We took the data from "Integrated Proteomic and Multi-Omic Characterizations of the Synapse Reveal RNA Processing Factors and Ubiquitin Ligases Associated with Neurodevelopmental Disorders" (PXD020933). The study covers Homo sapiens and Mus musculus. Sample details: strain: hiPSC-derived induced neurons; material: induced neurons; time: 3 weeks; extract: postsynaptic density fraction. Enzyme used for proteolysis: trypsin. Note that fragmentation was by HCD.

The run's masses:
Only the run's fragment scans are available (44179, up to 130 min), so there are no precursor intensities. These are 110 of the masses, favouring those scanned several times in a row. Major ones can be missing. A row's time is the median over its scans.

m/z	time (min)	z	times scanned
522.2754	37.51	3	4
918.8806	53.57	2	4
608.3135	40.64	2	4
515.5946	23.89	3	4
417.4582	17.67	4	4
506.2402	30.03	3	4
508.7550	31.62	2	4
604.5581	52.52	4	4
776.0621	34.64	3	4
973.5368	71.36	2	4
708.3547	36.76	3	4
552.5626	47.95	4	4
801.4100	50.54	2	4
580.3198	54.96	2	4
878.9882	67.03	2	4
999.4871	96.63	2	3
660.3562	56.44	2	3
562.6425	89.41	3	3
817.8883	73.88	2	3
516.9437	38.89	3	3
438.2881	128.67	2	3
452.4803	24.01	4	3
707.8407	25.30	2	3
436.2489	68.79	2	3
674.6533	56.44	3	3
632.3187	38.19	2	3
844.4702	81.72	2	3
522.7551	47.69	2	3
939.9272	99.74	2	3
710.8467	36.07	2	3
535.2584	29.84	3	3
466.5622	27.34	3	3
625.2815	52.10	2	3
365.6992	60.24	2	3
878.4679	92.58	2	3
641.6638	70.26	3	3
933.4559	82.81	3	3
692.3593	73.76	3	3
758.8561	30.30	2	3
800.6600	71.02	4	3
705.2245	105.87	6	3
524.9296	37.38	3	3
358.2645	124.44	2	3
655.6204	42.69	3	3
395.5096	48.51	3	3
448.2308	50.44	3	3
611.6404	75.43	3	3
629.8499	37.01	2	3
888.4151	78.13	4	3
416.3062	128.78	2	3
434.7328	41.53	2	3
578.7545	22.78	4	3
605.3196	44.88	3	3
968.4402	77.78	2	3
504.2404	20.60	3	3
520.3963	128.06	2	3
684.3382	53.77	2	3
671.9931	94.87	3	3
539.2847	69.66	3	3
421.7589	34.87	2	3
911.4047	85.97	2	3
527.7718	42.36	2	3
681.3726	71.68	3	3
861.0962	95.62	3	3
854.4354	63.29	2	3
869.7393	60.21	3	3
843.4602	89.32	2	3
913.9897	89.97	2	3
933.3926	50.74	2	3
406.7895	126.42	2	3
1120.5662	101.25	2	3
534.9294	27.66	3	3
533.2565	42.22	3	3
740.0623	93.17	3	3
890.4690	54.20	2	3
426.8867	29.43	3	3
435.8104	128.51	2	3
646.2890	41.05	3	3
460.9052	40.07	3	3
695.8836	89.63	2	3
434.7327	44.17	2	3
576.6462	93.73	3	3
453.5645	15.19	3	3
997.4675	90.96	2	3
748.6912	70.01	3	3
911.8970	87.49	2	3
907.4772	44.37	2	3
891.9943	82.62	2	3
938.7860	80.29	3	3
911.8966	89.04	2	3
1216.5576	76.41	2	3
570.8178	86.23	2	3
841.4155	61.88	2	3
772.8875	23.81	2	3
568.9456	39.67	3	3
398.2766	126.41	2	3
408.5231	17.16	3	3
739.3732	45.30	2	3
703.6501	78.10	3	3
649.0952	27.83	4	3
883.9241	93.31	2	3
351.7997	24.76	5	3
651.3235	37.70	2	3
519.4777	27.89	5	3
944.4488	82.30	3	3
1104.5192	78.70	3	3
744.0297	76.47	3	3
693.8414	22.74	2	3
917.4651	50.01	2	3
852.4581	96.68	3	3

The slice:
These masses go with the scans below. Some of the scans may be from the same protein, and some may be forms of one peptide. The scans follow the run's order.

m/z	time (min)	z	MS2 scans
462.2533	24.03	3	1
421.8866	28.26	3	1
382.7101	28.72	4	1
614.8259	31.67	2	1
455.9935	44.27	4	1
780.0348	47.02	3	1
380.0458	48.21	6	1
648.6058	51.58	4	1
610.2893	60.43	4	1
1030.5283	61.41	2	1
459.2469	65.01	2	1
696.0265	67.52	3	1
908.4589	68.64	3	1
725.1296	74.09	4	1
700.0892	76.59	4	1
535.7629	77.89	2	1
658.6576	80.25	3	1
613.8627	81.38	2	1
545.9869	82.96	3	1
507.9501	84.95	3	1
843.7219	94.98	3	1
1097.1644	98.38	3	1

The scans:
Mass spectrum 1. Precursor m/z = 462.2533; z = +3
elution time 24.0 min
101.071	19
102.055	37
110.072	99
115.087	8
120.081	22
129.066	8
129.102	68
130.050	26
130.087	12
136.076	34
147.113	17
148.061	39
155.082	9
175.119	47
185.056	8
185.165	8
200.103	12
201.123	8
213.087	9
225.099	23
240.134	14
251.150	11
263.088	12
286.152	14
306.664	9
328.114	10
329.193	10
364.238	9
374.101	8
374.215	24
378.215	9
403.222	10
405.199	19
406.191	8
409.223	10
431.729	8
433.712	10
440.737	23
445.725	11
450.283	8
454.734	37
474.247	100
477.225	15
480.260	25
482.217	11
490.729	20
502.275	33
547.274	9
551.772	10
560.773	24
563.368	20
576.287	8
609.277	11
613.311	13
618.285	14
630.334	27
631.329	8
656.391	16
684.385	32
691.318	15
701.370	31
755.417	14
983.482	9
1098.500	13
Possible identities:
1. RYPGPLAQQAQR (confident)
Peak identities:
mz,ion
101.07,imm(Q)
136.08,imm(Y)
175.12,y1
286.15,b5(2+)
374.22,y3
378.22,b7(2+)
474.25,b4
502.28,y4
613.31,y5-17
630.33,y5
656.39,a6
684.39,b6
701.37,y6
755.42,b7

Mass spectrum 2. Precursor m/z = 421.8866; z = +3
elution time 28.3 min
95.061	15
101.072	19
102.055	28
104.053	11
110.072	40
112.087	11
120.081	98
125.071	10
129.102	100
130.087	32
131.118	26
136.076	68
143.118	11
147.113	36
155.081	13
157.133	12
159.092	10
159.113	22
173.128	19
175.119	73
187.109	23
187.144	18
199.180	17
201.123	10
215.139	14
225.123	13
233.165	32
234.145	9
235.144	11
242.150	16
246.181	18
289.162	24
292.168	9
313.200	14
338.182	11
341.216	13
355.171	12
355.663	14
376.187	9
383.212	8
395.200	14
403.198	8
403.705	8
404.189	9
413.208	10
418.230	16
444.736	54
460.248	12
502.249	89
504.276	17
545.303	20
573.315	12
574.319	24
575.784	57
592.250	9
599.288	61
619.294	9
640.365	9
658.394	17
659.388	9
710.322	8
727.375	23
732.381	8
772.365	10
Possible identities:
1. LFDVGGQRSER (confident)
Peak identities:
mz,ion
101.07,imm(Q)
102.06,imm(E)
112.09,imm(R-17)
120.08,imm(F)
175.12,y1
233.17,a2
338.18,y5(2+)
376.19,b3
395.20,y7(2+)
444.74,y8(2+)
502.25,y9(2+)
575.78,y10(2+)
732.38,y6
772.37,y7-17

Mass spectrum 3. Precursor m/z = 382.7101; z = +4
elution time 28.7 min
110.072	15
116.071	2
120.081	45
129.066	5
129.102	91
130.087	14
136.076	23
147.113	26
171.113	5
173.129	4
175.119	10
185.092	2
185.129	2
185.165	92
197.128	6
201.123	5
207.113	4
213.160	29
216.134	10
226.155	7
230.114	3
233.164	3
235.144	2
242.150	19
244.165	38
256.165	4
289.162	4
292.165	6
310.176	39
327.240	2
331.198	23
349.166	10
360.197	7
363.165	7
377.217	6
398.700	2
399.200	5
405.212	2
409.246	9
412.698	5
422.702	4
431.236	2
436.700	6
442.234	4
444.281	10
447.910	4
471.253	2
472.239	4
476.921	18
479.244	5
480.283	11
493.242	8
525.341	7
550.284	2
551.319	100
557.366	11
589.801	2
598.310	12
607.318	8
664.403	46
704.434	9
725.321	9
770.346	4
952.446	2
Possible identities:
1. VSKEQDHFLISPK (confident)
Peak identities:
mz,ion
110.07,imm(H)
120.08,imm(F)
129.10,y1-18
130.09,y1-17
147.11,y1
226.16,y2-18
244.17,y2
331.20,y3
405.21,y10(3+)
412.70,b7(2+)
444.28,y4
447.91,y11(3+)
476.92,y12(3+)
557.37,y5
598.31,y10-18(2+)
607.32,y10(2+)
704.43,y6

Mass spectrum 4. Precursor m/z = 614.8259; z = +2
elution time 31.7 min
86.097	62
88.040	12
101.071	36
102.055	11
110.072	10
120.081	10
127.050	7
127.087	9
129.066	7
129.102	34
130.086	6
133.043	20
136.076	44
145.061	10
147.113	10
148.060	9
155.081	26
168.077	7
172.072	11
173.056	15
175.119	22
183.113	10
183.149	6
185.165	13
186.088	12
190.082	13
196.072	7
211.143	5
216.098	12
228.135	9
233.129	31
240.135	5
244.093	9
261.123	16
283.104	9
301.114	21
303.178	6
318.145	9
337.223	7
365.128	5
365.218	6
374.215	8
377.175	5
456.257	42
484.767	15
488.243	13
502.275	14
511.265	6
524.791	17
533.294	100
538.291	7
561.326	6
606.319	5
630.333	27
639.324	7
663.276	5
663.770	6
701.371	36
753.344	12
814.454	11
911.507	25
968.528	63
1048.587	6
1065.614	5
Compared with scan 1, this peptide measures about 156.10 Da lighter. Shared peaks include scan 1's y1, y3, y4, y5 and y6. Shifted by that mass: scan 1's b4 to 318.15 (b3 here).
Possible identities:
1. YPGPLAQQAQR (confident)
Peak identities:
mz,ion
86.10,imm(L/I)
101.07,imm(Q)
127.09,internal PG-28
136.08,imm(Y)
155.08,internal PG
175.12,y1
183.15,internal PL-28
211.14,internal PL
233.13,a2
261.12,b2
303.18,y2
318.15,b3
365.22,internal PGPL
374.22,y3
456.26,y8(2+)
484.77,y9(2+)
502.28,y4
533.29,y10(2+)
606.32,prec-17(2+)
630.33,y5
701.37,y6
814.45,y7
911.51,y8
968.53,y9

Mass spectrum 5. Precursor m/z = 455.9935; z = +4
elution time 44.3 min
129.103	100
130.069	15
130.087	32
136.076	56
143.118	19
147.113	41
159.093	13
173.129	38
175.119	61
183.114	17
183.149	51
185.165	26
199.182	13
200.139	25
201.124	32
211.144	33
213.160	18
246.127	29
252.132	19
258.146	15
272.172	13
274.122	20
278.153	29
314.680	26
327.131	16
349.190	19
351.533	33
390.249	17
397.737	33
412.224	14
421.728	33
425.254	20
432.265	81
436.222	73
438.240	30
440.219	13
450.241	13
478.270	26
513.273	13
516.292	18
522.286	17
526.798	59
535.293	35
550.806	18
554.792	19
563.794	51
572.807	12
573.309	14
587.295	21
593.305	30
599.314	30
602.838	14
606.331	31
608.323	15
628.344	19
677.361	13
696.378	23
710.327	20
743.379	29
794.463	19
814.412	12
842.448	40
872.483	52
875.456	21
Possible identities:
1. C[Carbamidomethyl]IIHLHTPATAAVSAMK (confident)
Peak identities:
mz,ion
129.10,y1-18
130.09,y1-17
147.11,y1
246.13,a2
258.15,internal AVS
274.12,b2
278.15,y2
349.19,y3
436.22,y4
438.24,b7(2+)
513.27,b9-18(2+)
522.29,b9(2+)
535.29,y5
563.79,b10-18(2+)
572.81,b10(2+)
573.31,b10(2+) isotope
599.31,b11-18(2+)
606.33,y6
608.32,b11(2+)
677.36,y7
875.46,b7

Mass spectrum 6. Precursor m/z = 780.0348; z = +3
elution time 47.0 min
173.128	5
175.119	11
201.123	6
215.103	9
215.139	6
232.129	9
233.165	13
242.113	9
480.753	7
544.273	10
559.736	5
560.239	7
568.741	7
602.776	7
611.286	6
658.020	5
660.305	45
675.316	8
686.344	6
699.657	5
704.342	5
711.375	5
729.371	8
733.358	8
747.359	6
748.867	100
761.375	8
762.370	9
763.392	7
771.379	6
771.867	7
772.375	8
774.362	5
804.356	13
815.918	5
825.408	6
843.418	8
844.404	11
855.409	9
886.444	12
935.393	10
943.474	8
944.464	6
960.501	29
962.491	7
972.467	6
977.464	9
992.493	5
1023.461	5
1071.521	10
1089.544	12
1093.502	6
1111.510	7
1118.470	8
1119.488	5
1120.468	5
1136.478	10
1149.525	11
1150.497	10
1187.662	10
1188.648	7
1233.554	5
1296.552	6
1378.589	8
Possible identities:
1. SGKDGVMEMNSIEPAKETTTNV (fairly confident)
Peak identities:
mz,ion
215.10,y2-17
232.13,y2
480.75,y9(2+)
544.27,b6
559.74,b11-18(2+)
568.74,b11(2+)
675.32,b7
774.36,prec-17(3+)
804.36,b8
935.39,b9
943.47,y9-17
960.50,y9
1071.52,y10-18
1089.54,y10
1118.47,b11-18
1136.48,b11
1378.59,b13

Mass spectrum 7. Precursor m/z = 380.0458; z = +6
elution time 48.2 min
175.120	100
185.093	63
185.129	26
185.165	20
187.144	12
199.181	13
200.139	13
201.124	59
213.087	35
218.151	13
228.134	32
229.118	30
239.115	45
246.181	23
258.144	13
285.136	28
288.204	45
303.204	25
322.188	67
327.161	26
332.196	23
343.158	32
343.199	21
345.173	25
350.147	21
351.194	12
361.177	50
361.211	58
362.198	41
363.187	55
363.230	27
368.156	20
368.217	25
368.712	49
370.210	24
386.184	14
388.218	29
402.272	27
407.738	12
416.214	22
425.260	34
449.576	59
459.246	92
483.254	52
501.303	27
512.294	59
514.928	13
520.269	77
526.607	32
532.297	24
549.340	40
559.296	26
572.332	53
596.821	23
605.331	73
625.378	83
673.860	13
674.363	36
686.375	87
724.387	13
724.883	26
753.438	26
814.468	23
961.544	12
Possible identities:
1. VKTTGIVETHFTFKNLHFR (confident)
Peak identities:
mz,ion
175.12,y1
322.19,y2
350.15,internal ETH-18
368.16,internal ETH
386.18,internal THF
388.22,internal KTTG
407.74,y6(2+)
449.58,y10(3+)
459.25,y3
483.25,y11(3+)
559.30,y13(3+)
572.33,y4
596.82,y9-17(2+)
605.33,y9(2+)
673.86,y10(2+)
686.38,y5
724.39,y11(2+)
814.47,y6
961.54,y7

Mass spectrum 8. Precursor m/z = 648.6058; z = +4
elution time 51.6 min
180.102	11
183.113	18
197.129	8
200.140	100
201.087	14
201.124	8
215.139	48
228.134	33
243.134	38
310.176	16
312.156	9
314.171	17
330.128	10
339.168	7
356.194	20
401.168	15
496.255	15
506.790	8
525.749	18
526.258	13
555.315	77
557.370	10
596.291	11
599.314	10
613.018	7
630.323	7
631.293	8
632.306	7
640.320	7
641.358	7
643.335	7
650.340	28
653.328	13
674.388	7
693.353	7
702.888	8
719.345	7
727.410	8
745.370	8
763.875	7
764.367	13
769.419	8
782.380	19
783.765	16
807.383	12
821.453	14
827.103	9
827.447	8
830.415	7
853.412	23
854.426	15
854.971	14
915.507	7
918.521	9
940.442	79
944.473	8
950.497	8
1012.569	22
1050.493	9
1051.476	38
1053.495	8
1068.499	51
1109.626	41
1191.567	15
Possible identities:
1. IEAEEAIKGLN[Deamidated]GQKPPGATEPITVK (leaning)
2. IEAEEAIKGLNGQ[Deamidated]KPPGATEPITVK (doubtful)
Positional isomers that this scan does not fully resolve.
Peak identities, taking the likeliest candidate:
mz,ion
215.14,a2
243.13,b2
314.17,b3
330.13,internal EAE
401.17,internal AEEA
506.79,y10(2+)
555.32,y11(2+)
557.37,y5
674.39,y13-18(2+)
769.42,y15(2+)
783.77,y23(3+)
915.51,y9
918.52,y18(2+)
1012.57,y10
1109.63,y11

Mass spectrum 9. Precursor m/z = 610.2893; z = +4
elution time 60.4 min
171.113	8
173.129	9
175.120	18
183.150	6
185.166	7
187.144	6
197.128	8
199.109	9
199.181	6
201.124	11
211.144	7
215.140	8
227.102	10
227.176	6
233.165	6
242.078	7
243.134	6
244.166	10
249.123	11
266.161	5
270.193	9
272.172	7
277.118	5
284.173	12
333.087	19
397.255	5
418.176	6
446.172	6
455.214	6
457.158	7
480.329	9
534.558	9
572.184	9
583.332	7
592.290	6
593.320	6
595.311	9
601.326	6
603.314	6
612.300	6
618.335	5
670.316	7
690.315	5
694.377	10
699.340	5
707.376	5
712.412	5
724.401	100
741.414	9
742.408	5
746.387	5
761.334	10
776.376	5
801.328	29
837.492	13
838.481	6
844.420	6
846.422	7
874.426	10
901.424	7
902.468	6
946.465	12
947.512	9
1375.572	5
Possible identities:
1. RIPLEDIPEDDDEC[Carbamidomethyl]SAWLHK (confident)
Peak identities:
mz,ion
175.12,b3-18(2+)
183.15,internal IP-28
199.11,internal PE-28
211.14,internal IP
215.14,internal LE-28
227.10,internal PE
243.13,internal LE
266.16,y2-18
270.19,b2
284.17,y2
397.26,y3
455.21,internal PLED
457.16,internal PEDD
480.33,b4
534.56,y13(3+)
572.18,internal PEDDD
583.33,y4
707.38,b6-17
724.40,b6
741.41,y6
761.33,y19(3+)
801.33,y13(2+)
837.49,b7
901.42,y7
1375.57,y11

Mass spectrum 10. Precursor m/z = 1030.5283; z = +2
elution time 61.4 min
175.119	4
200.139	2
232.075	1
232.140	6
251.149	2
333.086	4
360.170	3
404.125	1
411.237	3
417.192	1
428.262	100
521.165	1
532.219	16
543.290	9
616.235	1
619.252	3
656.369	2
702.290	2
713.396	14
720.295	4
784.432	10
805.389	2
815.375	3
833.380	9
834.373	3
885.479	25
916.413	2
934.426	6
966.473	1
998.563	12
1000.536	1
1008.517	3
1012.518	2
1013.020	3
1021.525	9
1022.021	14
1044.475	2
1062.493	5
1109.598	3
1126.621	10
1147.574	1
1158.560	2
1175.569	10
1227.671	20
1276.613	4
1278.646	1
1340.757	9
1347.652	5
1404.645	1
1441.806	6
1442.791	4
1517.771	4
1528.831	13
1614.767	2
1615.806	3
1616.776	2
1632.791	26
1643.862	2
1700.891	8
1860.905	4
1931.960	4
Possible identities:
1. KAC[Carbamidomethyl]GDSTLTQITAGLDPVGR (confident)
Peak identities:
mz,ion
175.12,y1
200.14,b2
232.08,internal AC[Carbamidomethyl]
232.14,y2
333.09,internal C[Carbamidomethyl]GD
360.17,b3
404.13,internal AC[Carbamidomethyl]GD
411.24,y4-17
417.19,b4
428.26,y4
532.22,b5
543.29,y5
619.25,b6
656.37,y6
702.29,b7-18
713.40,y7
720.30,b7
784.43,y8
805.39,a8
815.38,b8-18
833.38,b8
885.48,y9
916.41,b9-18
934.43,b9
966.47,y19(2+)
998.56,y10
1021.53,prec-18(2+)
1022.02,prec-17(2+)
1044.48,b10-18
1062.49,b10
1109.60,y11-17
1126.62,y11
1147.57,a11
1158.56,b11-17
1175.57,b11
1227.67,y12
1276.61,b12
1340.76,y13
1347.65,b13
1441.81,y14
1517.77,b15
1528.83,y15
1614.77,b16-18
1632.79,b16
1643.86,y16
1700.89,y17
1860.91,y18
1931.96,y19

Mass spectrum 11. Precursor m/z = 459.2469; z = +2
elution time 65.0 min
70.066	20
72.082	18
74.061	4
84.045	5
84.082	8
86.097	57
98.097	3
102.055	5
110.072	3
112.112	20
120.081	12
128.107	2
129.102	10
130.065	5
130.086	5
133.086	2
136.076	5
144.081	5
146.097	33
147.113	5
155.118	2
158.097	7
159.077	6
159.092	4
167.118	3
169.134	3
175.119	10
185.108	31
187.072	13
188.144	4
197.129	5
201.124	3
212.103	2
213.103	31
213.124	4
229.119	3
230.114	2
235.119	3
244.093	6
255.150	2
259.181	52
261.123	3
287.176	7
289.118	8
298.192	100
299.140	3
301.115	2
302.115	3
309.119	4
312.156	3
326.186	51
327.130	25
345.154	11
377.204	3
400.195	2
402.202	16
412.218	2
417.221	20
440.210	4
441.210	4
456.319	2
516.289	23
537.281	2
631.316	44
Possible identities:
1. [Delta:H(2)C(2)]-LFDVGGQR (fairly confident)
Peak identities:
mz,ion
72.08,imm(V)
84.05,imm(Q-17)
86.10,imm(L/I)
112.11,a1
120.08,imm(F)
175.12,y1
259.18,a2
287.18,b2
400.20,y4-17
402.20,b3
417.22,y4
516.29,y5
631.32,y6

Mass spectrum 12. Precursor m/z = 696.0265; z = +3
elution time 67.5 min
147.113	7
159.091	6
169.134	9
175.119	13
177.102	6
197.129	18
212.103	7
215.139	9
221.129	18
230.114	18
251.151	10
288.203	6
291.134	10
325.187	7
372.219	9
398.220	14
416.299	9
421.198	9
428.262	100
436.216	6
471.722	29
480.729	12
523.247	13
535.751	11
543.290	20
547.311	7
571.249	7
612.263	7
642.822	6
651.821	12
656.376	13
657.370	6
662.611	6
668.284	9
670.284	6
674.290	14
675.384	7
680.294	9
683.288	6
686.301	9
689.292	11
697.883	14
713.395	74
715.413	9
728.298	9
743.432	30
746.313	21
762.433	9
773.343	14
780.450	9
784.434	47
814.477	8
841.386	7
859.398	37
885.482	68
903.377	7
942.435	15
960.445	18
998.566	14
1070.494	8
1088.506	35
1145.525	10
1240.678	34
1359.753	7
Possible identities:
1. [Delta:H(2)C(2)]-KAC[Carbamidomethyl]GDSTLTQITAGLDPVGR (tentative)
Peak identities:
mz,ion
169.13,internal PV-28
175.12,y1
197.13,internal PV
212.10,internal TQ-18
215.14,internal TL
230.11,internal TQ
421.20,b8-18(2+)
428.26,y4
471.72,b9-18(2+)
480.73,b9(2+)
535.75,b10-18(2+)
543.29,y5
642.82,b12-18(2+)
651.82,b12(2+)
656.38,y6
713.40,y7
728.30,b7-18
746.31,b7
784.43,y8
841.39,b8-18
859.40,b8
885.48,y9
942.44,b9-18
960.45,b9
998.57,y10
1070.49,b10-18
1088.51,b10

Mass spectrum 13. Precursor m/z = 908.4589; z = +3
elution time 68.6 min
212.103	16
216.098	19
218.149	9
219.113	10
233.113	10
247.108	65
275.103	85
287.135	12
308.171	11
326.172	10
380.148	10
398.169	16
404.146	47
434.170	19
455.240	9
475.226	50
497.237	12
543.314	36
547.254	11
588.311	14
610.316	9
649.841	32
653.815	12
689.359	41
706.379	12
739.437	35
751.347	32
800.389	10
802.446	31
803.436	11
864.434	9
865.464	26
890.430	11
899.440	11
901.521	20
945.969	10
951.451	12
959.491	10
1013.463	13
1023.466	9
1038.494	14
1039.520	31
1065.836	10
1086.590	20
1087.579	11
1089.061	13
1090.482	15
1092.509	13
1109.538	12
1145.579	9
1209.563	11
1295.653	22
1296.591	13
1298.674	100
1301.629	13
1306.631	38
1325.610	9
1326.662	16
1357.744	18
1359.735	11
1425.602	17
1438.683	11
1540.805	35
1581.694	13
Possible identities:
1. NTAM[Oxidation]LVC[Carbamidomethyl]STPQFPHGVIDPVPEVAK (fairly confident)
Peak identities:
mz,ion
216.10,b2
218.15,y2
287.14,b3
434.17,b4
543.31,y5
547.25,b5
739.44,y7
865.46,y16(2+)
1039.52,y19(2+)
1089.06,y20(2+)
1357.74,y13

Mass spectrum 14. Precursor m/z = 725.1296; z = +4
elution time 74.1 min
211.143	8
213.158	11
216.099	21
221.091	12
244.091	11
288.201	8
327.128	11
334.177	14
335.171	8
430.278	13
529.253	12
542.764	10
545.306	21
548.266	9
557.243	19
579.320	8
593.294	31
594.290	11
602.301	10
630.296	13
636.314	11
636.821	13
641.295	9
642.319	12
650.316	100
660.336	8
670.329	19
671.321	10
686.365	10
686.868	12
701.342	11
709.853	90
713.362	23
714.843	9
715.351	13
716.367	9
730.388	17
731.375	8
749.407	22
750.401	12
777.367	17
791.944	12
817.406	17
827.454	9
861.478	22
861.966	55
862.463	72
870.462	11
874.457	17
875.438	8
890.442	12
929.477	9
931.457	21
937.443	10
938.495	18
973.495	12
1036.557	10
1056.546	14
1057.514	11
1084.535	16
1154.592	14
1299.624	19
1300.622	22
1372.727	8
Possible identities: unassigned

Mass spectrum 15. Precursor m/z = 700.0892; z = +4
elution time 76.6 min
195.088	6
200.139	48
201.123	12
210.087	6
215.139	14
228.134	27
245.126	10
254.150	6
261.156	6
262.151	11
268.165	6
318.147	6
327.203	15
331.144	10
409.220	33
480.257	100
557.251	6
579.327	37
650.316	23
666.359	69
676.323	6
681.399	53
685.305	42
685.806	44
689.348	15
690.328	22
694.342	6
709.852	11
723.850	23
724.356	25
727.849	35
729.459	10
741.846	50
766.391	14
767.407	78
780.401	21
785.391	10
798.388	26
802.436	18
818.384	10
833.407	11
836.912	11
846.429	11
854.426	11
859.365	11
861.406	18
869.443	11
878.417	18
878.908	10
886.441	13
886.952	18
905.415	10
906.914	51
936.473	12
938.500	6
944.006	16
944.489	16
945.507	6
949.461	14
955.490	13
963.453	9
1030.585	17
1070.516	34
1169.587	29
Possible identities:
1. ADQELLMYSH[Carbamidomethyl]DNIIC[Carbamidomethyl]GITSVAFSR (doubtful)
Peak identities:
mz,ion
245.13,y2-17
262.15,y2
331.14,internal IC[Carbamidomethyl]G
409.22,y3
480.26,y4
557.25,b5
579.33,y5
666.36,y6
767.41,y7
785.39,y20(3+)

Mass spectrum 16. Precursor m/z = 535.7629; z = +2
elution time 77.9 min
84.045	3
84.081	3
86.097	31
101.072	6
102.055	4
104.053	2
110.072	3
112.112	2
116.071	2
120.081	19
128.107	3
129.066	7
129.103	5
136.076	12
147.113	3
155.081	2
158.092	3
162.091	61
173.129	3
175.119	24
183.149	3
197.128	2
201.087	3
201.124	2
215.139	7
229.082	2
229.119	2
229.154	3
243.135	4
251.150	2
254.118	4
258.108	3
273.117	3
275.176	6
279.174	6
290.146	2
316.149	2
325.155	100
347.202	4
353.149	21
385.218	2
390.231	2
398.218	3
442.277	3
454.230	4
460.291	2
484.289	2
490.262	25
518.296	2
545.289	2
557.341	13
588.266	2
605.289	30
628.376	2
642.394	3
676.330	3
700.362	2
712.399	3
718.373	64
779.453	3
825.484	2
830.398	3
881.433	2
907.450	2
Possible identities:
1. [Delta:H(2)C(2)]-YYLDSLDR (leaning)
Peak identities:
mz,ion
86.10,imm(L/I)
136.08,imm(Y)
158.09,y1-17
162.09,a1
173.13,internal SL-28
175.12,y1
201.12,internal SL
229.12,internal LD
273.12,y2-17
290.15,y2
316.15,internal LDS
325.16,a2
353.15,b2
385.22,y3-18
490.26,y4
588.27,y5-17
605.29,y5
700.36,y6-18
718.37,y6
881.43,y7

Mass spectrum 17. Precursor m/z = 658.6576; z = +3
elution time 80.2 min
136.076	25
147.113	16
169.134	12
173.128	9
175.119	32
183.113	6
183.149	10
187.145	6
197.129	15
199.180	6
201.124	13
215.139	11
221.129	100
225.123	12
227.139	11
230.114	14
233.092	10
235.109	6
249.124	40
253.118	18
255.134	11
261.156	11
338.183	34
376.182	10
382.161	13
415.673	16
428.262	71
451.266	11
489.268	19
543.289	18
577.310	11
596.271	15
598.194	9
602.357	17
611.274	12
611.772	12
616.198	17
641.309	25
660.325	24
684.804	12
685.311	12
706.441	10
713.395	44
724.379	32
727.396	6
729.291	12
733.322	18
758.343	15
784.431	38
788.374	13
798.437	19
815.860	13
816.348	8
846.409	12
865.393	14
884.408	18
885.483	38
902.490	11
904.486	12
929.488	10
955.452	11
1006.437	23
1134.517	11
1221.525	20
Possible identities:
1. [Acetyl]-AC[Carbamidomethyl]GDSTLTQITAGLDPVGR (doubtful)
Peak identities:
mz,ion
175.12,y1
230.11,internal TAG
428.26,y4
543.29,y5
616.20,b6-18
713.40,y7
729.29,b7-18
784.43,y8
885.48,y9

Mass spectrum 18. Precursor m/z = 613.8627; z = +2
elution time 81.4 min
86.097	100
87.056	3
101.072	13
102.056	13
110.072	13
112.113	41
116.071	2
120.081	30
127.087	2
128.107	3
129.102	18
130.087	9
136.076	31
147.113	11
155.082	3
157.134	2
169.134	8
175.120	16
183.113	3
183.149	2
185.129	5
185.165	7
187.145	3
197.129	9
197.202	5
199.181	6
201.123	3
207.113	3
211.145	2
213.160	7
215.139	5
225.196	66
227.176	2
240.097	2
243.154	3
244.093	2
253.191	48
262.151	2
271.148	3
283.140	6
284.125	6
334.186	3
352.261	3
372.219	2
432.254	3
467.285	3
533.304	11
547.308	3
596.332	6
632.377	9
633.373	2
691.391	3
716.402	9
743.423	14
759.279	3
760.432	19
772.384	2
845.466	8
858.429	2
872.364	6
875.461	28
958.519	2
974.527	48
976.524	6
Possible identities:
1. [Delta:H(2)C(2)]-ILVDQVTGISR (leaning)
Peak identities:
mz,ion
86.10,imm(L/I)
101.07,imm(Q)
112.11,a1
175.12,y1
183.11,internal VT-18
185.17,internal LV-28
201.12,internal VT
213.16,internal LV
225.20,a2
244.09,internal DQ
253.19,b2
262.15,y2
352.26,b3
432.25,y4
467.29,b4
533.30,y5
632.38,y6
760.43,y7
858.43,y8-17
875.46,y8
974.53,y9

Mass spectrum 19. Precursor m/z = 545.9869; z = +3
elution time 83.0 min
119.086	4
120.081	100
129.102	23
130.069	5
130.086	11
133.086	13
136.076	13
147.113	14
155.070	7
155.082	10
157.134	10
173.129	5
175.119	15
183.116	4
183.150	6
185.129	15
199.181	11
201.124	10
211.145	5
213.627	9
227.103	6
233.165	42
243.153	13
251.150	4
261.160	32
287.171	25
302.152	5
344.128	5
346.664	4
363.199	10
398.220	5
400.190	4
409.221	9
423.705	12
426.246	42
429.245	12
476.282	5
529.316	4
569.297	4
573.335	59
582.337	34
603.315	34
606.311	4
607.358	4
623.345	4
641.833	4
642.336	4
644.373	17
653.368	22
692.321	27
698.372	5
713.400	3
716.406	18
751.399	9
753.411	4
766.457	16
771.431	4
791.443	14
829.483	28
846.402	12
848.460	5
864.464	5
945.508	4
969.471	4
Possible identities:
1. LASAIVDTVLAGVPGPR (fairly confident)
Peak identities:
mz,ion
157.13,a2
175.12,y1
185.13,b2
213.63,y4(2+)
409.22,y4-17
426.25,y4
582.34,y6
653.37,y7
753.41,b8-18
766.46,y8
771.43,b8

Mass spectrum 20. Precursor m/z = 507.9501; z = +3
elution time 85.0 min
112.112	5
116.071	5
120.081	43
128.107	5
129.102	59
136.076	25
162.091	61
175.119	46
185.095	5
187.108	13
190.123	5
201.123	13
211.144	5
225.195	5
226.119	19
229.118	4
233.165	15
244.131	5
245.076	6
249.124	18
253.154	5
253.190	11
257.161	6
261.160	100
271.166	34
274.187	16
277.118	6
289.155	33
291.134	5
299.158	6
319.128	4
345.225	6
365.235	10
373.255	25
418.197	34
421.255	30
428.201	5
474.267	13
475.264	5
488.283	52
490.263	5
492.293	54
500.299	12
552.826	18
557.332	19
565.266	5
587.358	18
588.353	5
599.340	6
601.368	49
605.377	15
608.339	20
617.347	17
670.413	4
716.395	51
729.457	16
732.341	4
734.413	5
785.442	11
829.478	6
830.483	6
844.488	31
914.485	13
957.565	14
Possible identities:
1. [Delta:H(2)C(2)]-VYEFLDKLDVVR (fairly confident)
Peak identities:
mz,ion
120.08,imm(F)
136.08,imm(Y)
175.12,y1
201.12,internal LD-28
229.12,internal LD
244.13,internal DK
249.12,internal EF-28
257.16,y2-17
261.16,a2
274.19,y2
277.12,internal EF
289.16,b2
365.24,y6(2+)
373.26,y3
418.20,b3
488.28,y4
552.83,y9(2+)
565.27,b4
601.37,y5
608.34,y10-18(2+)
617.35,y10(2+)
729.46,y6
844.49,y7
957.57,y8

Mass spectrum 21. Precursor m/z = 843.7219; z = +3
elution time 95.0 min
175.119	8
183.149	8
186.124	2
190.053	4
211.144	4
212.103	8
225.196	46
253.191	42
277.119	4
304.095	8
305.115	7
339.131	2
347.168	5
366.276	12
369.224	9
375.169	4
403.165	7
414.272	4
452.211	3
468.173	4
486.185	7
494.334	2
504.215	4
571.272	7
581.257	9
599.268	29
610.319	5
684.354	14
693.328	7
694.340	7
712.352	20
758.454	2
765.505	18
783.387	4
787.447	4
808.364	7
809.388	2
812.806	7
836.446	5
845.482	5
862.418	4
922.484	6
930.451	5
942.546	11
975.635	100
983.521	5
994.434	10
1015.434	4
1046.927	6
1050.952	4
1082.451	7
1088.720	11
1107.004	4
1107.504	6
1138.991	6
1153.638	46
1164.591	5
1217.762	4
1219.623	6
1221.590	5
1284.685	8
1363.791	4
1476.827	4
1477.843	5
Possible identities:
1. [Delta:H(2)C(2)]-LLLAGYDDFNC[Carbamidomethyl]NIWDAM[Oxidation]KGDR (leaning)
Peak identities:
mz,ion
175.12,y1
225.20,a2
253.19,b2
347.17,y3
366.28,b3
494.33,b5
808.36,y7
994.43,y8
1046.93,y17(2+)
1082.45,y18(2+)
1138.99,y19(2+)

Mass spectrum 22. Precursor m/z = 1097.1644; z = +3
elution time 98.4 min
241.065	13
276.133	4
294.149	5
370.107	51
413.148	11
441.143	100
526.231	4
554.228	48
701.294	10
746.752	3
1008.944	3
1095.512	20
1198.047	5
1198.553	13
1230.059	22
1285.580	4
Possible identities: none found

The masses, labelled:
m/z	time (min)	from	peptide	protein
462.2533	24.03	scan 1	RYPGPLAQQAQR	ELAVL2
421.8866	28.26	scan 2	LFDVGGQRSER	GNAO1
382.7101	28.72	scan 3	VSKEQDHFLISPK	ADD2
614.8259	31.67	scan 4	YPGPLAQQAQR	ELAVL2
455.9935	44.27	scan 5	C[Carbamidomethyl]IIHLHTPATAAVSAMK	ADD2
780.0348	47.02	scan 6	SGKDGVMEMNSIEPAKETTTNV	SLC2A3
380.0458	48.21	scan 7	VKTTGIVETHFTFKNLHFR	GNAO1
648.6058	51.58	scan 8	IEAEEAIKGLN[Deamidated]GQKPPGATEPITVK (site uncertain)	ELAVL2
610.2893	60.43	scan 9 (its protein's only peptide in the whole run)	RIPLEDIPEDDDEC[Carbamidomethyl]SAWLHK	AGPAT4 (rests on one peptide)
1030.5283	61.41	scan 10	KAC[Carbamidomethyl]GDSTLTQITAGLDPVGR	GNB2
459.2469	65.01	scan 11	[Delta:H(2)C(2)]-LFDVGGQR	GNAO1
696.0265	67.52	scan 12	[Delta:H(2)C(2)]-KAC[Carbamidomethyl]GDSTLTQITAGLDPVGR (only a guess)	GNB2, if the peptide is right
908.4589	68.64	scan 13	NTAM[Oxidation]LVC[Carbamidomethyl]STPQFPHGVIDPVPEVAK	SGPL1
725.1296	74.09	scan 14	unknown	-
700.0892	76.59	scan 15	ADQELLMYSH[Carbamidomethyl]DNIIC[Carbamidomethyl]GITSVAFSR (only a guess)	GNB2, if the peptide is right
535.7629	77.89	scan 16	[Delta:H(2)C(2)]-YYLDSLDR (uncertain)	GNAO1, if the peptide is right
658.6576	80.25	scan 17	[Acetyl]-AC[Carbamidomethyl]GDSTLTQITAGLDPVGR (only a guess)	GNB2, if the peptide is right
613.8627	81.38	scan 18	[Delta:H(2)C(2)]-ILVDQVTGISR (uncertain)	ELAVL2, if the peptide is right
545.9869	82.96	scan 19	LASAIVDTVLAGVPGPR	COL26A1
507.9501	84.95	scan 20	[Delta:H(2)C(2)]-VYEFLDKLDVVR	PSMD3
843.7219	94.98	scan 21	[Delta:H(2)C(2)]-LLLAGYDDFNC[Carbamidomethyl]NIWDAM[Oxidation]KGDR (uncertain)	GNB2, if the peptide is right
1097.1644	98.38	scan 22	unknown	-

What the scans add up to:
- Scans 1, 4 and 8: 3 peptides of ELAV-like protein 2 (ELAVL2, Q12926). These scans cover residues 177-201 and 225-236 of its 359 residues. Scan 18 may belong here too.
- Scans 2, 7 and 11: 3 peptides of Guanine nucleotide-binding protein G(o) subunit alpha (GNAO1, P09471). These scans cover residues 180-209 of its 354 residues. Scan 16 may belong here too.
- Scans 3 and 5: 2 peptides of Beta-adducin (ADD2, P35612). These scans cover residues 161-173 and 224-240 of its 726 residues.